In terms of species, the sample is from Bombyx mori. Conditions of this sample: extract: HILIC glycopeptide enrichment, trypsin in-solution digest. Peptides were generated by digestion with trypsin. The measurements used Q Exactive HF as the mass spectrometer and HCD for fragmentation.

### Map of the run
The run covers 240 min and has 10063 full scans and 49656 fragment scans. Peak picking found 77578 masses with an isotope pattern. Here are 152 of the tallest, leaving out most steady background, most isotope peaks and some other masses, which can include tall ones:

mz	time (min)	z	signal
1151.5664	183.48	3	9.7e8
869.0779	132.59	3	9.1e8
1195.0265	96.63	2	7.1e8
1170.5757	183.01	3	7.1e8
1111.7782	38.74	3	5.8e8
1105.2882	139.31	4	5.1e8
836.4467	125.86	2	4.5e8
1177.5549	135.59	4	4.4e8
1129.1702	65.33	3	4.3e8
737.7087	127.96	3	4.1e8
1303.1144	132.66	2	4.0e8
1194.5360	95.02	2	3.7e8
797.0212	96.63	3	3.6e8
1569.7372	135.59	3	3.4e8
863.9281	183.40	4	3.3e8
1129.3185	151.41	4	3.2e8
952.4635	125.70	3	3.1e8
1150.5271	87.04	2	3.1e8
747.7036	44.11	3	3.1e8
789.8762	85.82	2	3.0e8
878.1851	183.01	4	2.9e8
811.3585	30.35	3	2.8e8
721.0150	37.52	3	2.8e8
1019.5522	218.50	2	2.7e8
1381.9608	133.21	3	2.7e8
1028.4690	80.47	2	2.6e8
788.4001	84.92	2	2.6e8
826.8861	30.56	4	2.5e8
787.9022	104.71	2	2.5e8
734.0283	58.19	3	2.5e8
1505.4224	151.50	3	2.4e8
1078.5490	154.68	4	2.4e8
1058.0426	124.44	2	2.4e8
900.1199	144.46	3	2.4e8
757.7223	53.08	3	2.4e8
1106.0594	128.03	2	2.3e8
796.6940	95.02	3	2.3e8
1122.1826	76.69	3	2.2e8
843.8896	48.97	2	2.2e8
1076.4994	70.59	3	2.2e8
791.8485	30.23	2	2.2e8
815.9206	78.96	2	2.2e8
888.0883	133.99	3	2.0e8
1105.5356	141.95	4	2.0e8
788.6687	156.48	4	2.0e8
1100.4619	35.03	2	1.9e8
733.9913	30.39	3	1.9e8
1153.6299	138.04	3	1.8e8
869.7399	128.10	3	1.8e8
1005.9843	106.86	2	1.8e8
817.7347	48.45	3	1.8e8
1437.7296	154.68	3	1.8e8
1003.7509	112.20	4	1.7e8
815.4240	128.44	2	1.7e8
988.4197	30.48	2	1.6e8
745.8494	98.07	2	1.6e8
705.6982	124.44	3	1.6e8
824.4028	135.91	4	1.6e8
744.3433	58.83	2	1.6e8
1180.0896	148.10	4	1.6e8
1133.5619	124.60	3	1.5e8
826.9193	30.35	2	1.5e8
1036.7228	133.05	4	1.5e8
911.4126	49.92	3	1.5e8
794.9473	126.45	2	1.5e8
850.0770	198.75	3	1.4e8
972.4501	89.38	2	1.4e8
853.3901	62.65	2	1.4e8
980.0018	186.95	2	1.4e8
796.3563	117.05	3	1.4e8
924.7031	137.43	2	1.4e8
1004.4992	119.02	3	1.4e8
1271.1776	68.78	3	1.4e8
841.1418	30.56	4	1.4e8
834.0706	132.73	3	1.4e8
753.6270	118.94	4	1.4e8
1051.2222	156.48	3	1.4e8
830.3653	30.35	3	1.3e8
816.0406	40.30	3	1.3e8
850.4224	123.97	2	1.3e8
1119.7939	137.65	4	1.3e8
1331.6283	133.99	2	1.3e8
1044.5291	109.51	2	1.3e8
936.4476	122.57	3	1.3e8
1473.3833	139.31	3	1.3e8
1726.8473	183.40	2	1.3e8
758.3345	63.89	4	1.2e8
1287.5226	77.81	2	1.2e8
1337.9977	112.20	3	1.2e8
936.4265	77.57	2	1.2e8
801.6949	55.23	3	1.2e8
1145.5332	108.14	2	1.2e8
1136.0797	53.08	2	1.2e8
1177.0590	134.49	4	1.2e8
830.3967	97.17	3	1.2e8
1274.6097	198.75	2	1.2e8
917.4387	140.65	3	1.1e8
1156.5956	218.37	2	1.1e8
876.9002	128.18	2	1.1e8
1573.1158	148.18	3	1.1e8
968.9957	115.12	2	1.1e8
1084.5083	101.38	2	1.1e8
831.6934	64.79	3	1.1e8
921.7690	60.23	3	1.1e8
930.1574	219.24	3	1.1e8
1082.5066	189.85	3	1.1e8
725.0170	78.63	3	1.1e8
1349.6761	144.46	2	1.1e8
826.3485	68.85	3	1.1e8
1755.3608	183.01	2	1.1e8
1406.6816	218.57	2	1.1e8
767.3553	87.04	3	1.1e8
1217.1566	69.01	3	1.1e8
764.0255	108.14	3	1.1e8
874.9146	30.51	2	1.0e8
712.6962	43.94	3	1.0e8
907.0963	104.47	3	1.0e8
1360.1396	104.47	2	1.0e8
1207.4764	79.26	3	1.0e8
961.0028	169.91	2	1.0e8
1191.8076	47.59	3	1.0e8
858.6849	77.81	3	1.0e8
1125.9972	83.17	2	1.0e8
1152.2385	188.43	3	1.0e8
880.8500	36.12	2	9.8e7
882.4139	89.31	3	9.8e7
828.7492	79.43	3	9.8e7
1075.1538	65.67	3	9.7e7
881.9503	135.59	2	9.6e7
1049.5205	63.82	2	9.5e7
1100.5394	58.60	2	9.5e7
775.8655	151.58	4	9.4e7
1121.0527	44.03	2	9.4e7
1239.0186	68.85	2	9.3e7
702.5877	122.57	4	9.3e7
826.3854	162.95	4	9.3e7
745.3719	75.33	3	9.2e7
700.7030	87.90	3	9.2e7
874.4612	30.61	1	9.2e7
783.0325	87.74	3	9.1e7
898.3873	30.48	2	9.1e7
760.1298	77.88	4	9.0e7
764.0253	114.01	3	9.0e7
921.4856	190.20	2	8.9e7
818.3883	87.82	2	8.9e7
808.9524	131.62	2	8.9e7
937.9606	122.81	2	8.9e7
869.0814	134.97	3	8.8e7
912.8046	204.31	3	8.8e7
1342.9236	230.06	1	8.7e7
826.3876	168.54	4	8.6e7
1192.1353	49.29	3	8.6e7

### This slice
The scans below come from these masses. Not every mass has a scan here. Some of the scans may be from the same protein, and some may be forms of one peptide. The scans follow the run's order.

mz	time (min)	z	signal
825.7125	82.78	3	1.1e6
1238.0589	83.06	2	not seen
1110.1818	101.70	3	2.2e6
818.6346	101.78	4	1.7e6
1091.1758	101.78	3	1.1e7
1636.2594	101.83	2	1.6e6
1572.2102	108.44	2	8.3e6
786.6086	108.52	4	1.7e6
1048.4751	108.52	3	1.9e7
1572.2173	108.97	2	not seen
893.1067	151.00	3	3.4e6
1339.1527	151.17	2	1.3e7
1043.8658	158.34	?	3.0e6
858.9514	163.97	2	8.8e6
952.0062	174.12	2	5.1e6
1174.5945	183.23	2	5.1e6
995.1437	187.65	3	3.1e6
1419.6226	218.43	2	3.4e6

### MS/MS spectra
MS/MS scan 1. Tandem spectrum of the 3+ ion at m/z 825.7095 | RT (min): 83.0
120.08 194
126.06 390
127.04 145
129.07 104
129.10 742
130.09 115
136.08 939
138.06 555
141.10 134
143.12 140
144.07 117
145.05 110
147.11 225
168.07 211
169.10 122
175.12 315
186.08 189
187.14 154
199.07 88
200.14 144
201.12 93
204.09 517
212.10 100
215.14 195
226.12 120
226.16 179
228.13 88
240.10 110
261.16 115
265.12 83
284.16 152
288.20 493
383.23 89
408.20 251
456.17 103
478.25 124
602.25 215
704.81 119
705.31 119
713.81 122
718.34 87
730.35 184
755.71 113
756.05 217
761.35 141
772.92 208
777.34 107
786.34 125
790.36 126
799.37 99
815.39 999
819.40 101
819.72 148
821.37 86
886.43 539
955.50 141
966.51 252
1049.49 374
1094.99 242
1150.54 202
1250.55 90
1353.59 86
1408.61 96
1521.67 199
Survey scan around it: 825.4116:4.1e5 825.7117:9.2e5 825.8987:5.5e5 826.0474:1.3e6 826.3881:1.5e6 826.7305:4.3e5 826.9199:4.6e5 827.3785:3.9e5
ID: ITSVSC[Carbamidomethyl]EYEQQTYAPDDQVNK
Confidence: 0.90
Marked peaks: y1-H2O = 129.10, y1-NH3 = 130.09, Y immonium = 136.08, y1 = 147.11, a2 = 187.14, b2 = 215.14, y2 = 261.16, b3-H2O = 284.16, b4-H2O = 383.23, y7^2 = 408.20, int. PDDQ = 456.17, y6 = 718.34, b7 = 777.34, y7 = 815.39, y8 = 886.43, y9 = 1049.49, y10 = 1150.54, b12-H2O = 1408.61

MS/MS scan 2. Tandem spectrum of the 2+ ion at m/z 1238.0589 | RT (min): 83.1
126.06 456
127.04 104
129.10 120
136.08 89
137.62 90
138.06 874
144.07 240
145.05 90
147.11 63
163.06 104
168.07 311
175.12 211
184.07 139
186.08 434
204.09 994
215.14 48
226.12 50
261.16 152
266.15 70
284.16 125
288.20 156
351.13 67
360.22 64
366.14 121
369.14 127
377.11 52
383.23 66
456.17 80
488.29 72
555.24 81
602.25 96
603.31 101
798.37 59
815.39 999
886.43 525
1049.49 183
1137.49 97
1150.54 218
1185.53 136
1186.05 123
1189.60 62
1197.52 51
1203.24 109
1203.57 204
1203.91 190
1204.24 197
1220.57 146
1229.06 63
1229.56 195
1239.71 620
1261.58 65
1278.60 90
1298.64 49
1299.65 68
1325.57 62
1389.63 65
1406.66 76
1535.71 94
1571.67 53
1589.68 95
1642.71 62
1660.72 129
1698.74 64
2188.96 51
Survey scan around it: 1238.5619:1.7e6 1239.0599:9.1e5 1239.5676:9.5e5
The same neutral mass as scan 1, at another charge and at about the same time. The peaks in common include that scan's b2, y1, y2, y7, y8, y9 and y10.
ID: ITSVSC[Carbamidomethyl]EYEQQTYAPDDQVNK
Confidence: 0.99
Marked peaks: y1-H2O = 129.10, Y immonium = 136.08, y1 = 147.11, b2 = 215.14, y2 = 261.16, b3-H2O = 284.16, y3 = 360.22, int. SC[Carbamidomethyl]E = 377.11, b4-H2O = 383.23, int. PDDQ = 456.17, y4 = 488.29, int. PDDQV = 555.24, y5 = 603.31, y7-NH3 = 798.37, y7 = 815.39, y8 = 886.43, y9 = 1049.49, y10 = 1150.54, b10 = 1197.52, y11-NH3 = 1261.58, y11 = 1278.60, b11 = 1325.57, y12-NH3 = 1389.63, y12 = 1406.66, y13 = 1535.71, b13-H2O = 1571.67, b13 = 1589.68, b14-H2O = 1642.71, b14 = 1660.72

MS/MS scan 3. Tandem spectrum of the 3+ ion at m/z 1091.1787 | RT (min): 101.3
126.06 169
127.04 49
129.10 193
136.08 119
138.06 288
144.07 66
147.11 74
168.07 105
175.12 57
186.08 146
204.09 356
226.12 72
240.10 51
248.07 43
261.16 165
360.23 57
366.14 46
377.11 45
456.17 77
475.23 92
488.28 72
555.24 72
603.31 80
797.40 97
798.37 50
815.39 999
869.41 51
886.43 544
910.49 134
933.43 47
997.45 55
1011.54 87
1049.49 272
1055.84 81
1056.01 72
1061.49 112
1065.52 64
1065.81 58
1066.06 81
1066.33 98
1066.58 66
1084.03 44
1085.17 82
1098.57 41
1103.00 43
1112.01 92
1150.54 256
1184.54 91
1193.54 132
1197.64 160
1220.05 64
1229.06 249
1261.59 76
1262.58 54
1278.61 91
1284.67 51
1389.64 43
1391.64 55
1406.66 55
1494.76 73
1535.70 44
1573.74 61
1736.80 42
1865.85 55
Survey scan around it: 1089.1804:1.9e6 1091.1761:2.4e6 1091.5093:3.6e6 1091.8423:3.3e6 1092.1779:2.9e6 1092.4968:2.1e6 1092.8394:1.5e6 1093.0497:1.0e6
Compared with scan 1, this peptide measures about 796.41 Da heavier. Shared peaks include scan 1's y1, y2, y7, y8, y9 and y10. Shifted by that mass: that scan's b2 to 1011.54 (b9 here), b7 to 1573.74 (b14 here).
ID: KVC[Carbamidomethyl]SPPQITSVSC[Carbamidomethyl]EYEQQTYAPDDQVNK
Confidence: 0.99
Marked peaks: y1-H2O = 129.10, Y immonium = 136.08, y1 = 147.11, int. PQ = 226.12, int. C[Carbamidomethyl]S = 248.07, y2 = 261.16, y3 = 360.23, int. SC[Carbamidomethyl]E = 377.11, int. PDDQ = 456.17, b4 = 475.23, y4 = 488.28, int. PDDQV = 555.24, y5 = 603.31, b7 = 797.40, y7-NH3 = 798.37, y7 = 815.39, y8-NH3 = 869.41, y8 = 886.43, b8 = 910.49, b16^2 = 933.43, b17^2 = 997.45, b9 = 1011.54, y9 = 1049.49, b18^2 = 1061.49, p-H2O^3 = 1085.17, b10 = 1098.57, b19-H2O^2 = 1103.00, b19^2 = 1112.01, y10 = 1150.54, b20-H2O^2 = 1184.54, b20^2 = 1193.54, b11 = 1197.64, b21-H2O^2 = 1220.05, b21^2 = 1229.06, y11 = 1278.61, b12 = 1284.67, y12-NH3 = 1389.64, y12 = 1406.66, y13 = 1535.70, b14 = 1573.74, b15 = 1736.80, b16 = 1865.85

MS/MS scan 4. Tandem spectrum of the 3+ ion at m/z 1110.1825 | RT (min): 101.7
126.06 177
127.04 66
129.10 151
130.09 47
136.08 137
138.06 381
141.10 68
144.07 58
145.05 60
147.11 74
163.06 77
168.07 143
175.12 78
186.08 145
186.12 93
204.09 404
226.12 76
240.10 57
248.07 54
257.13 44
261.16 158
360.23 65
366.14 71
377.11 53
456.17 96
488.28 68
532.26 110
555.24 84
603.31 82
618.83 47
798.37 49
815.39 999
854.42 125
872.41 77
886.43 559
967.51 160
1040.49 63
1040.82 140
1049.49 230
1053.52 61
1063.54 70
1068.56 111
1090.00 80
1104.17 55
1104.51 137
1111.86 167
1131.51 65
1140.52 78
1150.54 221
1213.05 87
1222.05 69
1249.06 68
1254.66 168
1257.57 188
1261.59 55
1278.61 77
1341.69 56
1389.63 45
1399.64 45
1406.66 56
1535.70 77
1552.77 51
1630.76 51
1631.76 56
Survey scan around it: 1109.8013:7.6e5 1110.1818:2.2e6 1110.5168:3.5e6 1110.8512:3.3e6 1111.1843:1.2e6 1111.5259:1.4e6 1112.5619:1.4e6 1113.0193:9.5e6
ID: [Carbamidomethyl]-KVC[Carbamidomethyl]SPPQITSVSC[Carbamidomethyl]EYEQQTYAPDDQVNK
Confidence: 0.45
Runners-up: K[Carbamidomethyl]VC[Carbamidomethyl]SPPQITSVSC[Carbamidomethyl]EYEQQTYAPDDQVNK - 0.20
Marked peaks under the best match: y1-H2O = 129.10, y1-NH3 = 130.09, Y immonium = 136.08, y1 = 147.11, b1 = 186.12, int. PQ = 226.12, int. C[Carbamidomethyl]S = 248.07, int. QQ = 257.13, y2 = 261.16, y3 = 360.23, int. SC[Carbamidomethyl]E = 377.11, int. PDDQ = 456.17, y4 = 488.28, b4 = 532.26, int. PDDQV = 555.24, y5 = 603.31, b11-H2O^2 = 618.83, y7-NH3 = 798.37, y7 = 815.39, b7 = 854.42, y8 = 886.43, b8 = 967.51, y9 = 1049.49, b9 = 1068.56, b18^2 = 1090.00, p-H2O^3 = 1104.17, p-NH3^3 = 1104.51, b19-H2O^2 = 1131.51, b19^2 = 1140.52, y10 = 1150.54, b20-H2O^2 = 1213.05, b20^2 = 1222.05, b21-NH3^2 = 1249.06, b11 = 1254.66, b21^2 = 1257.57, y11 = 1278.61, b12 = 1341.69, y12-NH3 = 1389.63, y12 = 1406.66, y13 = 1535.70, b14 = 1630.76, b14 iso1 = 1631.76

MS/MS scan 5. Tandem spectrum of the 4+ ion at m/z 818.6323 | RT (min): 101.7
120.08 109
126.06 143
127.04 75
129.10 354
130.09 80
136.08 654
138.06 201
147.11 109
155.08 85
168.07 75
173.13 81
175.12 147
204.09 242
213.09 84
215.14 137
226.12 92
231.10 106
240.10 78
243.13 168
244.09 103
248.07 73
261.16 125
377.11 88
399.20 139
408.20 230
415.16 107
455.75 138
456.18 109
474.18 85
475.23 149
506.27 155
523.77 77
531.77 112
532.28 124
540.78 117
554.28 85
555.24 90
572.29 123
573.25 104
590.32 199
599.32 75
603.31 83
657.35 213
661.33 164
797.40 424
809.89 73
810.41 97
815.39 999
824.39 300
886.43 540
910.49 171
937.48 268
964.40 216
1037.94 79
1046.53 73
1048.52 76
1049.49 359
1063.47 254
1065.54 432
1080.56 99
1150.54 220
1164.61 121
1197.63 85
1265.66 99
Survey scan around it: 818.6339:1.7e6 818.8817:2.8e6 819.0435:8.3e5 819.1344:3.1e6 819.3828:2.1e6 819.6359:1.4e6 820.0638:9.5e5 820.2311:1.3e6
The same neutral mass as scan 3, at another charge and at about the same time. Shared peaks include that scan's b11, y1, y2, y5, y7, y8, y9 and y10.
ID: KVC[Carbamidomethyl]SPPQITSVSC[Carbamidomethyl]EYEQQTYAPDDQVNK
Confidence: 0.90
Marked peaks: y1-H2O = 129.10, y1-NH3 = 130.09, Y immonium = 136.08, y1 = 147.11, int. PD = 213.09, int. IT = 215.14, int. PQ = 226.12, int. DQ = 244.09, int. C[Carbamidomethyl]S = 248.07, y2 = 261.16, int. SC[Carbamidomethyl]E = 377.11, b7^2 = 399.20, y7^2 = 408.20, b8^2 = 455.75, int. PDDQ = 456.18, b4 = 475.23, b9^2 = 506.27, b10-H2O^2 = 540.78, int. PDDQV = 555.24, b5 = 572.29, b11-H2O^2 = 590.32, b11^2 = 599.32, y5 = 603.31, b7 = 797.40, y7 = 815.39, y8 = 886.43, b8 = 910.49, y17^2 = 1037.94, y9 = 1049.49, b10-H2O = 1080.56, y10 = 1150.54, b11 = 1197.63

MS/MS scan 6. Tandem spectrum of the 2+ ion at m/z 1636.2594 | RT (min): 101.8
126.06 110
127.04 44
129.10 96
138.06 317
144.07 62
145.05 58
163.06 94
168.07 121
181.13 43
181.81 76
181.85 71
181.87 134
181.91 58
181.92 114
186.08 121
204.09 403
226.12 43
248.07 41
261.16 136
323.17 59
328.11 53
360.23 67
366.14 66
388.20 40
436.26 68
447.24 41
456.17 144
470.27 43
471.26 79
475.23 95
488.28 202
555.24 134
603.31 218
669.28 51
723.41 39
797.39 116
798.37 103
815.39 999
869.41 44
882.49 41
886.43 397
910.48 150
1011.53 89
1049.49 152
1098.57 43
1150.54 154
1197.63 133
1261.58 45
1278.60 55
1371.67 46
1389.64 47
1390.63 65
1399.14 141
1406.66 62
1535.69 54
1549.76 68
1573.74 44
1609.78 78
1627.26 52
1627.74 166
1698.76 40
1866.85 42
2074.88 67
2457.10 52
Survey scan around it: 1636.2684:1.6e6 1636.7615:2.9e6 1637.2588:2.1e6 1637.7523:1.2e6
Same neutral mass as scan 5, at another charge and at about the same time. Recurring here: scan 5's b8, b11, y2, y5, y7, y8, y9 and y10.
ID: KVC[Carbamidomethyl]SPPQITSVSC[Carbamidomethyl]EYEQQTYAPDDQVNK
Confidence: 0.99
Marked peaks: y1-H2O = 129.10, int. PQ = 226.12, int. C[Carbamidomethyl]S = 248.07, y2 = 261.16, int. PPQ = 323.17, int. PDD = 328.11, y3 = 360.23, b3 = 388.20, int. PPQI = 436.26, a4 = 447.24, int. PDDQ = 456.17, y4-H2O = 470.27, y4-NH3 = 471.26, b4 = 475.23, y4 = 488.28, int. PDDQV = 555.24, y5 = 603.31, int. PDDQVN = 669.28, b7 = 797.39, y7-NH3 = 798.37, y7 = 815.39, y8-NH3 = 869.41, a8 = 882.49, y8 = 886.43, b8 = 910.48, b9 = 1011.53, y9 = 1049.49, b10 = 1098.57, y10 = 1150.54, b11 = 1197.63, y11-NH3 = 1261.58, y11 = 1278.60, y12-NH3 = 1389.64, y24-NH3^2 = 1390.63, y24^2 = 1399.14, y12 = 1406.66, y13 = 1535.69, b14 = 1573.74, p-H2O^2 = 1627.26, p-NH3^2 = 1627.74, y14 = 1698.76, y17 = 2074.88, b21 = 2457.10

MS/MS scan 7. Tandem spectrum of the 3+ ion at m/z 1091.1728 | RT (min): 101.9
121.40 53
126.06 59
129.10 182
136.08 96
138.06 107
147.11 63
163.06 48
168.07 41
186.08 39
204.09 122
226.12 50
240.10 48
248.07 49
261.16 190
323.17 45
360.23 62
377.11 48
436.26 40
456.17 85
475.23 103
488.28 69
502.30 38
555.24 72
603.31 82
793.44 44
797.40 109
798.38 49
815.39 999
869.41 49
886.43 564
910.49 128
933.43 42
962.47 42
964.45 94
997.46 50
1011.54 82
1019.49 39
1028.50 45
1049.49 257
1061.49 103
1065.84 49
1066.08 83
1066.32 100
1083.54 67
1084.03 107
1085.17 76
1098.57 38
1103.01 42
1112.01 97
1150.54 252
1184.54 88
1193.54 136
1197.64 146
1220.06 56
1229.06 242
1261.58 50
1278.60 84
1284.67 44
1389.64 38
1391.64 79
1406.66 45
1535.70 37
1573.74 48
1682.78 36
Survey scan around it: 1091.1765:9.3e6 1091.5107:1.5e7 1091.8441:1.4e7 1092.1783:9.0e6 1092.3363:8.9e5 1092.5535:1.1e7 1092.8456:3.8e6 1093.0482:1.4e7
Same neutral mass as scan 5, in a different charge state and at about the same time. Recurring here: scan 5's b11, y1, y2, y5, y7, y8, y9 and y10.
ID: KVC[Carbamidomethyl]SPPQITSVSC[Carbamidomethyl]EYEQQTYAPDDQVNK
Confidence: 0.99
Marked peaks: y1-H2O = 129.10, Y immonium = 136.08, y1 = 147.11, int. PQ = 226.12, int. C[Carbamidomethyl]S = 248.07, y2 = 261.16, int. PPQ = 323.17, y3 = 360.23, int. SC[Carbamidomethyl]E = 377.11, int. PPQI = 436.26, int. PDDQ = 456.17, b4 = 475.23, y4 = 488.28, int. PDDQV = 555.24, y5 = 603.31, b7 = 797.40, y7 = 815.39, y8-NH3 = 869.41, y8 = 886.43, b8 = 910.49, b16^2 = 933.43, b17^2 = 997.46, b9 = 1011.54, y9 = 1049.49, b18^2 = 1061.49, p-H2O^3 = 1085.17, b10 = 1098.57, b19-H2O^2 = 1103.01, b19^2 = 1112.01, y10 = 1150.54, b20-H2O^2 = 1184.54, b20^2 = 1193.54, b11 = 1197.64, b21-H2O^2 = 1220.06, b21^2 = 1229.06, y11-NH3 = 1261.58, y11 = 1278.60, b12 = 1284.67, y12-NH3 = 1389.64, y12 = 1406.66, y13 = 1535.70, b14 = 1573.74

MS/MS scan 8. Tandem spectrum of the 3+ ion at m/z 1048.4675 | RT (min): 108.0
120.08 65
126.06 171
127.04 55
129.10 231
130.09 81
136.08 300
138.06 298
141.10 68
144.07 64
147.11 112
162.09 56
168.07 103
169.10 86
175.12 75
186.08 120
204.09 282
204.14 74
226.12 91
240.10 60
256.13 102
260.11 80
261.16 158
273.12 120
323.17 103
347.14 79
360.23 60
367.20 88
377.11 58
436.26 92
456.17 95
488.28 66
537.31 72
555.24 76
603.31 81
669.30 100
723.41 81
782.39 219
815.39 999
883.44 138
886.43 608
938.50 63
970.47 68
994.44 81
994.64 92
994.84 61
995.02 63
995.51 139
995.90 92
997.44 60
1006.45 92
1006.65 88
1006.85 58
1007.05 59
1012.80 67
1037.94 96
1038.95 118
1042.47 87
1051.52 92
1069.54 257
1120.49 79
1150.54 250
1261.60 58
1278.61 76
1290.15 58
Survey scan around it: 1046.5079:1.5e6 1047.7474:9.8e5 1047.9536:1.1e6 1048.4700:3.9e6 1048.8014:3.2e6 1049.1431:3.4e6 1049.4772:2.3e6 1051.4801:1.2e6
Against scan 7, this peptide measures about 128.12 Da lighter. Recurring here: scan 7's y2, y3, y4, y5, y7, y8, y10 and y11. Moved by the same mass: that scan's b9 to 883.44 (b8 here), b10 to 970.47 (b9 here), b11 to 1069.54 (b10 here).
ID: VC[Carbamidomethyl]SPPQITSVSC[Carbamidomethyl]EYEQQTYAPDDQVNK
Confidence: 0.99
Marked peaks: y1-H2O = 129.10, y1-NH3 = 130.09, Y immonium = 136.08, int. AP-CO = 141.10, y1 = 147.11, int. AP = 169.10, int. PQ = 226.12, b2 = 260.11, y2 = 261.16, int. PPQ = 323.17, b3 = 347.14, y3 = 360.23, int. SC[Carbamidomethyl]E = 377.11, int. PPQI = 436.26, int. PDDQ = 456.17, y4 = 488.28, int. PPQIT = 537.31, int. PDDQV = 555.24, y5 = 603.31, b6 = 669.30, b7 = 782.39, y7 = 815.39, b8 = 883.44, y8 = 886.43, b9 = 970.47, y17^2 = 1037.94, p-H2O^3 = 1042.47, b10-H2O = 1051.52, b10 = 1069.54, y10 = 1150.54, y11 = 1278.61

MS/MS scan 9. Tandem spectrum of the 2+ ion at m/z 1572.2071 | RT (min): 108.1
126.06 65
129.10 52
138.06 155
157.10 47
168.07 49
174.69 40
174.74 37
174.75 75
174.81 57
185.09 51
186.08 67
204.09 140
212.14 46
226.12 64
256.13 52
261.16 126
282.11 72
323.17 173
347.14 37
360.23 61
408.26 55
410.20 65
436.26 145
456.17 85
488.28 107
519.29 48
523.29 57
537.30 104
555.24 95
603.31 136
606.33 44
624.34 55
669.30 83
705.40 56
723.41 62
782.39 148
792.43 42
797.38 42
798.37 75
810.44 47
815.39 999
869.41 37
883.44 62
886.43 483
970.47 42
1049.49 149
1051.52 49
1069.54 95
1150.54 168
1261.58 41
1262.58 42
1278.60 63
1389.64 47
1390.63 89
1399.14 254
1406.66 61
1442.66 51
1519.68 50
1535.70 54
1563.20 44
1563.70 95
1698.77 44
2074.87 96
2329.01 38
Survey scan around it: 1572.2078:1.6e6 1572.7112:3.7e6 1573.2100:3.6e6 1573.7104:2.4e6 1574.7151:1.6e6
Same neutral mass as scan 8, at another charge and at about the same time. The peaks in common include scan 8's y2, y3, y4, y5, y7, y8, y10 and y11.
ID: VC[Carbamidomethyl]SPPQITSVSC[Carbamidomethyl]EYEQQTYAPDDQVNK
Confidence: 0.99
Marked peaks: y1-H2O = 129.10, int. SP-CO = 157.10, int. SP = 185.09, int. PQ = 226.12, y2 = 261.16, int. PPQ = 323.17, b3 = 347.14, y3 = 360.23, int. SPPQ = 410.20, int. PPQI = 436.26, int. PDDQ = 456.17, y4 = 488.28, int. PPQIT = 537.30, int. PDDQV = 555.24, y5 = 603.31, int. PPQITS = 624.34, b6 = 669.30, b7 = 782.39, y7-H2O = 797.38, y7-NH3 = 798.37, y7 = 815.39, y8-NH3 = 869.41, b8 = 883.44, y8 = 886.43, b9 = 970.47, y9 = 1049.49, b10-H2O = 1051.52, b10 = 1069.54, y10 = 1150.54, y11-NH3 = 1261.58, y11-NH3 iso1 = 1262.58, y11 = 1278.60, y12-NH3 = 1389.64, y24-NH3^2 = 1390.63, y24^2 = 1399.14, y12 = 1406.66, y25^2 = 1442.66, y13 = 1535.70, p-H2O^2 = 1563.20, p-NH3^2 = 1563.70, y14 = 1698.77, y17 = 2074.87, b20 = 2329.01

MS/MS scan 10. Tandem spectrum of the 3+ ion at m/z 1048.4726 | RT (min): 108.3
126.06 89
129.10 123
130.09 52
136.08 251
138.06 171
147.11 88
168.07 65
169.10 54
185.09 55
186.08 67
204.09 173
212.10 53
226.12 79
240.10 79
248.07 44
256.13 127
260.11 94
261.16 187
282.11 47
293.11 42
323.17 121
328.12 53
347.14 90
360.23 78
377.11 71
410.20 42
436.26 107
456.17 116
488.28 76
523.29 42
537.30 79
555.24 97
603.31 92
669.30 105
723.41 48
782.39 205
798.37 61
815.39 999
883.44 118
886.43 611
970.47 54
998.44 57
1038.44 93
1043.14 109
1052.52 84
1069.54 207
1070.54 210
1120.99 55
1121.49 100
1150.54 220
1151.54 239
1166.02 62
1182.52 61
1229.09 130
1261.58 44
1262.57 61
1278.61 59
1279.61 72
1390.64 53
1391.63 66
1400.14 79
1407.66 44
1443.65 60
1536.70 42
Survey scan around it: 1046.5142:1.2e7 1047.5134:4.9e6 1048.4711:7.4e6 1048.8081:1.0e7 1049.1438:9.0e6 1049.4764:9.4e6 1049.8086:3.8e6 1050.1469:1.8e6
The same neutral mass as scan 9, at another charge and at about the same time. The peaks in common include that scan's y2, y3, y4, y5, y7, y8, y10 and y11.
ID: VC[Carbamidomethyl]SPPQITSVSC[Carbamidomethyl]EYEQQTYAPDDQVNK
Confidence: 0.99
Marked peaks: y1-H2O = 129.10, y1-NH3 = 130.09, Y immonium = 136.08, y1 = 147.11, int. AP = 169.10, int. SP = 185.09, int. PQ = 226.12, int. C[Carbamidomethyl]S = 248.07, b2 = 260.11, y2 = 261.16, int. EY = 293.11, int. PPQ = 323.17, int. PDD = 328.12, b3 = 347.14, y3 = 360.23, int. SC[Carbamidomethyl]E = 377.11, int. SPPQ = 410.20, int. PPQI = 436.26, int. PDDQ = 456.17, y4 = 488.28, int. PPQIT = 537.30, int. PDDQV = 555.24, y5 = 603.31, b6 = 669.30, b7 = 782.39, y7-NH3 = 798.37, y7 = 815.39, b8 = 883.44, y8 = 886.43, b9 = 970.47, b10 = 1069.54, b10 iso1 = 1070.54, y10 = 1150.54, y10 iso1 = 1151.54, y11-NH3 = 1261.58, y11-NH3 iso1 = 1262.57, y11 = 1278.61, y11 iso1 = 1279.61

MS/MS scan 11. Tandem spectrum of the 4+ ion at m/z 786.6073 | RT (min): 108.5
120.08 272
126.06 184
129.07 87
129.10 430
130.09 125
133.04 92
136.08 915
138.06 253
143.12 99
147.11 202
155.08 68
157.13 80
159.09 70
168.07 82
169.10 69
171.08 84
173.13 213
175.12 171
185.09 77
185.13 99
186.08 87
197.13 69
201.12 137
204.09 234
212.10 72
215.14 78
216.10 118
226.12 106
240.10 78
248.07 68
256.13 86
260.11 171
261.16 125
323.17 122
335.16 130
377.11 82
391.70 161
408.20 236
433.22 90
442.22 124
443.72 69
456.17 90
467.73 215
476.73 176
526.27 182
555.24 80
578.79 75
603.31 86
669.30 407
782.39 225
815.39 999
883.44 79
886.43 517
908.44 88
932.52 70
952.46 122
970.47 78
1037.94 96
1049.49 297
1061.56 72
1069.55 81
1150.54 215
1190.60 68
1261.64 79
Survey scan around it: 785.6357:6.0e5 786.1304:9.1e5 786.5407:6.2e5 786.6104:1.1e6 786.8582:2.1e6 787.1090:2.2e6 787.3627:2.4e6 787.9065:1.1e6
The same neutral mass as scan 9, in a different charge state and at about the same time. The peaks in common include that scan's b8, b9, y2, y5, y7, y8, y9 and y10.
ID: VC[Carbamidomethyl]SPPQITSVSC[Carbamidomethyl]EYEQQTYAPDDQVNK
Confidence: 0.99
Marked peaks: y1-H2O = 129.10, y1-NH3 = 130.09, C(cam) immonium = 133.04, Y immonium = 136.08, y1 = 147.11, int. AP = 169.10, int. SP = 185.09, int. IT-H2O = 197.13, int. IT = 215.14, int. PQ = 226.12, int. C[Carbamidomethyl]S = 248.07, b2 = 260.11, y2 = 261.16, int. PPQ = 323.17, int. SC[Carbamidomethyl]E = 377.11, y7^2 = 408.20, y8^2 = 443.72, int. PDDQ = 456.17, int. PDDQV = 555.24, y5 = 603.31, b6 = 669.30, b7 = 782.39, y7 = 815.39, b8 = 883.44, y8 = 886.43, b9-H2O = 952.46, b9 = 970.47, y17^2 = 1037.94, y9 = 1049.49, y10 = 1150.54

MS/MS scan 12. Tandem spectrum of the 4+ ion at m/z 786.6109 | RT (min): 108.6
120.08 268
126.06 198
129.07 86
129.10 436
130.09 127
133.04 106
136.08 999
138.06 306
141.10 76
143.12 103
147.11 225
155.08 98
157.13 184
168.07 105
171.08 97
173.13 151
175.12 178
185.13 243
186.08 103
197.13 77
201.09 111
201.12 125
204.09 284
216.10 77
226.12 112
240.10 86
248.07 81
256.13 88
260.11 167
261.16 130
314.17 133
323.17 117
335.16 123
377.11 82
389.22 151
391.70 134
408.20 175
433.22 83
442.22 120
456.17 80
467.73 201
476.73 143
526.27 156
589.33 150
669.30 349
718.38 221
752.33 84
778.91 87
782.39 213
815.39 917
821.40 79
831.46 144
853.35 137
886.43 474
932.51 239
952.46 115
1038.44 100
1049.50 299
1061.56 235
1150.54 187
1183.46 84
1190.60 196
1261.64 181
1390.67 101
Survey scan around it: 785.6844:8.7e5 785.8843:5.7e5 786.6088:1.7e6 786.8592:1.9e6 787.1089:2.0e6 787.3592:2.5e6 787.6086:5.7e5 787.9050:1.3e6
Same precursor as scan 11 and at about the same time. Shared peaks include that scan's b7, y1, y2, y7, y7^2, y8, y9 and y10.
ID: VC[Carbamidomethyl]SPPQITSVSC[Carbamidomethyl]EYEQQTYAPDDQVNK
Confidence: 0.90
Marked peaks: y1-H2O = 129.10, y1-NH3 = 130.09, C(cam) immonium = 133.04, Y immonium = 136.08, y1 = 147.11, b2 = 260.11, y2 = 261.16, int. PPQ = 323.17, int. SC[Carbamidomethyl]E = 377.11, y7^2 = 408.20, int. PDDQ = 456.17, b6 = 669.30, b7 = 782.39, y7 = 815.39, y8 = 886.43, b9-H2O = 952.46, y9 = 1049.50, y10 = 1150.54

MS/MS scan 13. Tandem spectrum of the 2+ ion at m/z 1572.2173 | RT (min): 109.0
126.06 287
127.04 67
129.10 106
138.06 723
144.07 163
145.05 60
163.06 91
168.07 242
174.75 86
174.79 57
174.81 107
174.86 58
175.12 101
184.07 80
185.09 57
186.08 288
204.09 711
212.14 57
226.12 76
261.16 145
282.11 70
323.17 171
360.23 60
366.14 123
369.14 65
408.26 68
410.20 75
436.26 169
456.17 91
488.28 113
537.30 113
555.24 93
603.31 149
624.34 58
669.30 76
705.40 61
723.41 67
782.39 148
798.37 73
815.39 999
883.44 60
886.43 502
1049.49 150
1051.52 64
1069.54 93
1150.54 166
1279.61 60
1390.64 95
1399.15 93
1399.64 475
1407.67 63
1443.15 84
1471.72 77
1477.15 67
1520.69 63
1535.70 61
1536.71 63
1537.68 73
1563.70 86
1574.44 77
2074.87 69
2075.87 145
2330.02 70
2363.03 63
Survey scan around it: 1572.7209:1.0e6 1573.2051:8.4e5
Same neutral mass as scan 12, at another charge and at about the same time. Recurring here: that scan's b7, y2, y7, y8, y9 and y10.
ID: VC[Carbamidomethyl]SPPQITSVSC[Carbamidomethyl]EYEQQTYAPDDQVNK
Confidence: 0.99
Marked peaks: y1-H2O = 129.10, y2 = 261.16, int. PPQ = 323.17, y3 = 360.23, int. SPPQ = 410.20, int. PPQI = 436.26, int. PDDQ = 456.17, y4 = 488.28, int. PPQIT = 537.30, int. PDDQV = 555.24, y5 = 603.31, int. PPQITS = 624.34, b7 = 782.39, y7-NH3 = 798.37, y7 = 815.39, b8 = 883.44, y8 = 886.43, y9 = 1049.49, b10-H2O = 1051.52, b10 = 1069.54, y10 = 1150.54, y24^2 = 1399.15, y13 = 1535.70, y13 iso1 = 1536.71, p-NH3^2 = 1563.70, y17 = 2074.87, y17 iso1 = 2075.87

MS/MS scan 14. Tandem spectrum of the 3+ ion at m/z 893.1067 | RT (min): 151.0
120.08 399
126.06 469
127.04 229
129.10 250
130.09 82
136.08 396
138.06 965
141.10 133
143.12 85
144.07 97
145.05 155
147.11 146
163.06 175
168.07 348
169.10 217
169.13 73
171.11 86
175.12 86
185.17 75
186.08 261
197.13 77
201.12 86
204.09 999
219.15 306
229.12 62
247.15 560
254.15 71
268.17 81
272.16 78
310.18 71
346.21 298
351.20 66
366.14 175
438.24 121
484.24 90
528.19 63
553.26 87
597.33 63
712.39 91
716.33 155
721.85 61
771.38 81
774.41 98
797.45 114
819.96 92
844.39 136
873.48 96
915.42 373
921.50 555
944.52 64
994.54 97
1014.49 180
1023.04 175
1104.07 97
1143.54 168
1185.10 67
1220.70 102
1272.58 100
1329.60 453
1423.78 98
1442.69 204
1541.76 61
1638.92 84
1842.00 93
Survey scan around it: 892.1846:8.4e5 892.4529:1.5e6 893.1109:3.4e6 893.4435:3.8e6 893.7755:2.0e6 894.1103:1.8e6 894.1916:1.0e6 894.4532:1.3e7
ID: LGTFPLNVTVISYSK with an N-glycan of about 1038 Da, composition not settled
Confidence: 0.90
Marked peaks: F immonium = 120.08, y1-H2O = 129.10, y1-NH3 = 130.09, Y immonium = 136.08, oxonium HexNAc fragment = 138.06, a2 = 143.12, oxonium HexNAc fragment = 144.07, y1 = 147.11, oxonium HexNAc-2H2O = 168.07, b2 = 171.11, oxonium HexNAc-H2O = 186.08, int. VT = 201.12, oxonium HexNAc = 204.09, b3-H2O = 254.15, b3 = 272.16, oxonium HexHexNAc = 366.14, y4 = 484.24, oxonium Hex2HexNAc = 528.19, y5 = 597.33, y7 = 797.45, Y0^2 = 819.96, Y1^2 = 921.50, Y1+Fuc^2 = 994.54, Y2^2 = 1023.04, Y3^2 = 1104.07, Y4^2 = 1185.10, y11 = 1220.70, Y0 = 1638.92, Y1 = 1842.00

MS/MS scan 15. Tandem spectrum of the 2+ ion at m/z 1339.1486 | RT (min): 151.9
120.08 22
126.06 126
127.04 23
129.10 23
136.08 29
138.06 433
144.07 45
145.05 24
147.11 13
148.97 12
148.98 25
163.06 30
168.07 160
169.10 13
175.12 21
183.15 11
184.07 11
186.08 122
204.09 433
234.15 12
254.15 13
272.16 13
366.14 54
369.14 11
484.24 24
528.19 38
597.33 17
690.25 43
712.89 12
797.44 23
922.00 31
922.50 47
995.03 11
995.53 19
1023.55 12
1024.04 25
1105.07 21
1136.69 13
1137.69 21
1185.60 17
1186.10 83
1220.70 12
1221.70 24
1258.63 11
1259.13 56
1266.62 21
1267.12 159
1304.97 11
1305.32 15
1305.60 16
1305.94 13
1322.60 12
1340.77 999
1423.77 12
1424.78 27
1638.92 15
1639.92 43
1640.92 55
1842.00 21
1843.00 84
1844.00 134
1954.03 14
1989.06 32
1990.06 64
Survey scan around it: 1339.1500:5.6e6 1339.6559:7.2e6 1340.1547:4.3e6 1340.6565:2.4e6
ID: LGTFPLNVTVISYSK with an N-glycan of about 1038 Da, composition not settled
Confidence: 0.90
Marked peaks: F immonium = 120.08, y1-H2O = 129.10, Y immonium = 136.08, oxonium HexNAc fragment = 138.06, oxonium HexNAc fragment = 144.07, y1 = 147.11, oxonium HexNAc-2H2O = 168.07, oxonium HexNAc-H2O = 186.08, oxonium HexNAc = 204.09, y2 = 234.15, b3-H2O = 254.15, b3 = 272.16, oxonium HexHexNAc = 366.14, y4 = 484.24, oxonium Hex2HexNAc = 528.19, y5 = 597.33, y7 = 797.44, y11 = 1220.70, Y0 = 1638.92, Y1 = 1842.00

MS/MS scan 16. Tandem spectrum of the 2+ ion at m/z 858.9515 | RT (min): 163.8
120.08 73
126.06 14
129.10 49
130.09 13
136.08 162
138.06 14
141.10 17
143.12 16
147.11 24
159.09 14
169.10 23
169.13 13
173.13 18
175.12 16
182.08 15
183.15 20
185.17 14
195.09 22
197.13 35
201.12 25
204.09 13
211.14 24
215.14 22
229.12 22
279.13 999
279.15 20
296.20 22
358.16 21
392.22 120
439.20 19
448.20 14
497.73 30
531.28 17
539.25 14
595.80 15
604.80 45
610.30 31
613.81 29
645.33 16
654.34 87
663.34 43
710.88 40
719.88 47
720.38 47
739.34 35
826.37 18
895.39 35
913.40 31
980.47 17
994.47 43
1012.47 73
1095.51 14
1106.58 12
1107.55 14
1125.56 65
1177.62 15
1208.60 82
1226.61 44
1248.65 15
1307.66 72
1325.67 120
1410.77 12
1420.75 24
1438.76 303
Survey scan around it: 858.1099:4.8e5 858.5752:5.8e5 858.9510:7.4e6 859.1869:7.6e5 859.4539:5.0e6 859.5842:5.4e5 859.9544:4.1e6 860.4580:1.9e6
ID: GHSGTGIESSVLTVLPY
Confidence: 0.99
Marked peaks: Y immonium = 136.08, int. TV-CO = 173.13, y1 = 182.08, int. LP-CO = 183.15, b2 = 195.09, int. LT-H2O = 197.13, int. TV = 201.12, int. LP = 211.14, int. LT = 215.14, y2 = 279.13, y3 = 392.22, b10-H2O^2 = 448.20, b11-H2O^2 = 497.73, b13-H2O^2 = 604.80, b7 = 610.30, b13^2 = 613.81, b14-H2O^2 = 654.34, b14^2 = 663.34, b15-H2O^2 = 710.88, b15^2 = 719.88, b15^2 iso1 = 720.38, b8 = 739.34, b9 = 826.37, b10-H2O = 895.39, b10 = 913.40, b11-H2O = 994.47, b11 = 1012.47, b12-H2O = 1107.55, b12 = 1125.56, b13-H2O = 1208.60, b13 = 1226.61, b14-H2O = 1307.66, b14 = 1325.67, a15 = 1410.77, b15-H2O = 1420.75, b15 = 1438.76

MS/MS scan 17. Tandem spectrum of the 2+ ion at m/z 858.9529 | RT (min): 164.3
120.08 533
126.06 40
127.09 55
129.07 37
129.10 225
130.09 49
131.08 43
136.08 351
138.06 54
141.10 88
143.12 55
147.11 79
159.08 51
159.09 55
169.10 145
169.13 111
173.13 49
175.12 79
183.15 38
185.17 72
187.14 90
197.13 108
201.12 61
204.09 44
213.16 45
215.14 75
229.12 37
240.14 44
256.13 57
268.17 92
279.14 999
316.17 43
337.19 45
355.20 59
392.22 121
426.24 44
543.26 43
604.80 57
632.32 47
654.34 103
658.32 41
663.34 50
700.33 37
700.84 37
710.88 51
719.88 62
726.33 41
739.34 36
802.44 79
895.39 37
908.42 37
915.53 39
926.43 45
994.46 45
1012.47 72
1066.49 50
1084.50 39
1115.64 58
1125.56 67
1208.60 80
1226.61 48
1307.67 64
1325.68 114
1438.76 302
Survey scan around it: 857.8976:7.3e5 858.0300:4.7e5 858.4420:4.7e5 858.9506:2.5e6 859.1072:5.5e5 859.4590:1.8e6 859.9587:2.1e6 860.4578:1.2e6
Same precursor as scan 16. Shared peaks include scan 16's b12, b13, b14, b14^2, b15, b15^2, y2 and y3.
ID: GHSGTGIESSVLTVLPY
Confidence: 0.90
Marked peaks: int. GT-CO = 131.08, Y immonium = 136.08, int. GT = 159.08, int. TV-CO = 173.13, int. VL-CO = 185.17, int. LT-CO = 187.14, int. LT-H2O = 197.13, int. TV = 201.12, int. VL = 213.16, int. LT = 215.14, y2 = 279.14, y3 = 392.22, b13-H2O^2 = 604.80, b14-H2O^2 = 654.34, b14^2 = 663.34, b15-H2O^2 = 710.88, b15^2 = 719.88, b8 = 739.34, b10-H2O = 895.39, b11-H2O = 994.46, b11 = 1012.47, b12 = 1125.56, b13-H2O = 1208.60, b13 = 1226.61, b14-H2O = 1307.67, b14 = 1325.68, b15 = 1438.76

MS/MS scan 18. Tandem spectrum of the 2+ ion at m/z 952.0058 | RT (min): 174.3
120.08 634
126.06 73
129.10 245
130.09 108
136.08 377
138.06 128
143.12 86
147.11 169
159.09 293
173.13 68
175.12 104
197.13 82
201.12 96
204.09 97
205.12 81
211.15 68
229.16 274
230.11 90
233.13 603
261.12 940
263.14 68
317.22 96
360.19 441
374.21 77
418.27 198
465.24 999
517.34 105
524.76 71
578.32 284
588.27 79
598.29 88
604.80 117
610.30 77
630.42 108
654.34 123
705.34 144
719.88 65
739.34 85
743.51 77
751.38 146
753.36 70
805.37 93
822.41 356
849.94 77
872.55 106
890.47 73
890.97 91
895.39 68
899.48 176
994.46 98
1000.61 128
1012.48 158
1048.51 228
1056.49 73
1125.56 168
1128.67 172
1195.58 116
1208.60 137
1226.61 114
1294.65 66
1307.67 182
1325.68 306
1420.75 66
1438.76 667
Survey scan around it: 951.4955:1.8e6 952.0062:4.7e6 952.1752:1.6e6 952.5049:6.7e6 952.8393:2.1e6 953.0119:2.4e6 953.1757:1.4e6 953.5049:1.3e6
Compared with scan 17, the neutral mass is about 186.11 Da heavier. The peaks in common include scan 17's b8, b11, b12, b13, b14, b15 and b15^2. Shifted by that mass: scan 17's y2 to 465.24 (y4 here), y3 to 578.32 (y5 here).
ID: GHSGTGIESSVLTVLPYVS
Confidence: 0.99
Marked peaks: Y immonium = 136.08, y2 = 205.12, int. PYV = 360.19, int. LPY = 374.21, y4 = 465.24, y5 = 578.32, b13-H2O^2 = 604.80, b7 = 610.30, b14-H2O^2 = 654.34, b15^2 = 719.88, b8 = 739.34, b17^2 = 849.94, b18-H2O^2 = 890.47, b18-H2O^2 iso1 = 890.97, b10-H2O = 895.39, b18^2 = 899.48, b11-H2O = 994.46, b11 = 1012.48, b12 = 1125.56, b13-H2O = 1208.60, b13 = 1226.61, b14-H2O = 1307.67, b14 = 1325.68, b15-H2O = 1420.75, b15 = 1438.76
Likely also present: FAPIHADAPPFVEM[Oxidation]SVEQEILVTGIK, charge 3, m/z 952.17; its peaks: y1 = 147.11, y3 = 317.22, y4 = 418.27, y5 = 517.34, y6 = 630.42, y7 = 743.51, y8 = 872.55, y9 = 1000.61

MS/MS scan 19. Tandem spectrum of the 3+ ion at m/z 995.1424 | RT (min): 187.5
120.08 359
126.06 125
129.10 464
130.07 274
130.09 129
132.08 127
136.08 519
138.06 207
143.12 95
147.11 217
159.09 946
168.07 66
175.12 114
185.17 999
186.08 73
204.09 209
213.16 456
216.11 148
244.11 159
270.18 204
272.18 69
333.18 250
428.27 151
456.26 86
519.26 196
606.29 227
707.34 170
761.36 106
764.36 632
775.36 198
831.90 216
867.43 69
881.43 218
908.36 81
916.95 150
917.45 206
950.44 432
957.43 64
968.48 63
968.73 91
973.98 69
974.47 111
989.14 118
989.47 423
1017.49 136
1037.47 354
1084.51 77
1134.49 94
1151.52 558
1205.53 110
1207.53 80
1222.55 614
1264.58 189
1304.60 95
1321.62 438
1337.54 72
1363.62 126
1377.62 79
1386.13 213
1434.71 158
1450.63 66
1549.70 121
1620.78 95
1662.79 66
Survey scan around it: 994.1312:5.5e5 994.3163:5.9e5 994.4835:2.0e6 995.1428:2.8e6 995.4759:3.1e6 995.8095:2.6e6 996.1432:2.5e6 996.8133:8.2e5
ID: IVGWGEDAEDKYWIVANSWGTSWGEK
Confidence: 0.99
Marked peaks: y1-H2O = 129.10, y1-NH3 = 130.09, Y immonium = 136.08, y1 = 147.11, W immonium = 159.09, a2 = 185.17, b2 = 213.16, int. GW-CO = 216.11, int. GW = 244.11, b3 = 270.18, y3 = 333.18, a4 = 428.27, b4 = 456.26, y4 = 519.26, y5 = 606.29, y6 = 707.34, y7 = 764.36, b13^2 = 775.36, b14^2 = 831.90, b15^2 = 881.43, b16^2 = 916.95, b16^2 iso1 = 917.45, y8 = 950.44, b9 = 957.43, b17^2 = 973.98, b17^2 iso1 = 974.47, p-H2O^3 = 989.14, p-NH3^3 = 989.47, b18^2 = 1017.49, y9 = 1037.47, y10-NH3 = 1134.49, y10 = 1151.52, y11-NH3 = 1205.53, y11 = 1222.55, y22^2 = 1264.58, y12-NH3 = 1304.60, y12 = 1321.62, b12 = 1363.62, y24-NH3^2 = 1377.62, y24^2 = 1386.13, y13 = 1434.71, b13 = 1549.70, y14 = 1620.78, b14 = 1662.79

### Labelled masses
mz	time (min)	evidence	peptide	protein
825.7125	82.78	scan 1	ITSVSC[Carbamidomethyl]EYEQQTYAPDDQVNK	TIN-ag-RP (A0MA79)
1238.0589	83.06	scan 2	ITSVSC[Carbamidomethyl]EYEQQTYAPDDQVNK	TIN-ag-RP (A0MA79)
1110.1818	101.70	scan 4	[Carbamidomethyl]-KVC[Carbamidomethyl]SPPQITSVSC[Carbamidomethyl]EYEQQTYAPDDQVNK (only a guess)	TIN-ag-RP (A0MA79), if the peptide is right
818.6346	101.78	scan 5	KVC[Carbamidomethyl]SPPQITSVSC[Carbamidomethyl]EYEQQTYAPDDQVNK	TIN-ag-RP (A0MA79)
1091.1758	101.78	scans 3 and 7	KVC[Carbamidomethyl]SPPQITSVSC[Carbamidomethyl]EYEQQTYAPDDQVNK	TIN-ag-RP (A0MA79)
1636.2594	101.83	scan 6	KVC[Carbamidomethyl]SPPQITSVSC[Carbamidomethyl]EYEQQTYAPDDQVNK	TIN-ag-RP (A0MA79)
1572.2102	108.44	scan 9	VC[Carbamidomethyl]SPPQITSVSC[Carbamidomethyl]EYEQQTYAPDDQVNK	TIN-ag-RP (A0MA79)
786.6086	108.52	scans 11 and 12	VC[Carbamidomethyl]SPPQITSVSC[Carbamidomethyl]EYEQQTYAPDDQVNK	TIN-ag-RP (A0MA79)
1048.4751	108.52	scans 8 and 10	VC[Carbamidomethyl]SPPQITSVSC[Carbamidomethyl]EYEQQTYAPDDQVNK	TIN-ag-RP (A0MA79)
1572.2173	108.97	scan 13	VC[Carbamidomethyl]SPPQITSVSC[Carbamidomethyl]EYEQQTYAPDDQVNK	TIN-ag-RP (A0MA79)
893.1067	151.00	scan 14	LGTFPLNVTVISYSK carrying about 1038 Da of N-glycan of unsettled composition	TIN-ag-RP (A0MA79)
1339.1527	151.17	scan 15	LGTFPLNVTVISYSK with an N-glycan of about 1038 Da, composition not settled	TIN-ag-RP (A0MA79)
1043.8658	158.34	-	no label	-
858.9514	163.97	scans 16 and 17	GHSGTGIESSVLTVLPY	TIN-ag-RP (A0MA79)
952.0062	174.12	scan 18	GHSGTGIESSVLTVLPYVS	TIN-ag-RP (A0MA79)
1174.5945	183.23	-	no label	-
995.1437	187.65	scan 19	IVGWGEDAEDKYWIVANSWGTSWGEK	TIN-ag-RP (A0MA79)
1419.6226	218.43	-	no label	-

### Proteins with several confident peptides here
- Scans 1, 2, 3, 5, 6, 7, 8, 9, 10, 11, 12, 13, 14, 15, 16, 17, 18 and 19: 7 peptides of TIN-ag-RP (100144548, A0MA79). These scans cover residues 78-105, 167-181, 353-378 and 386-404 of its 404 residues. Scan 4 may belong here too.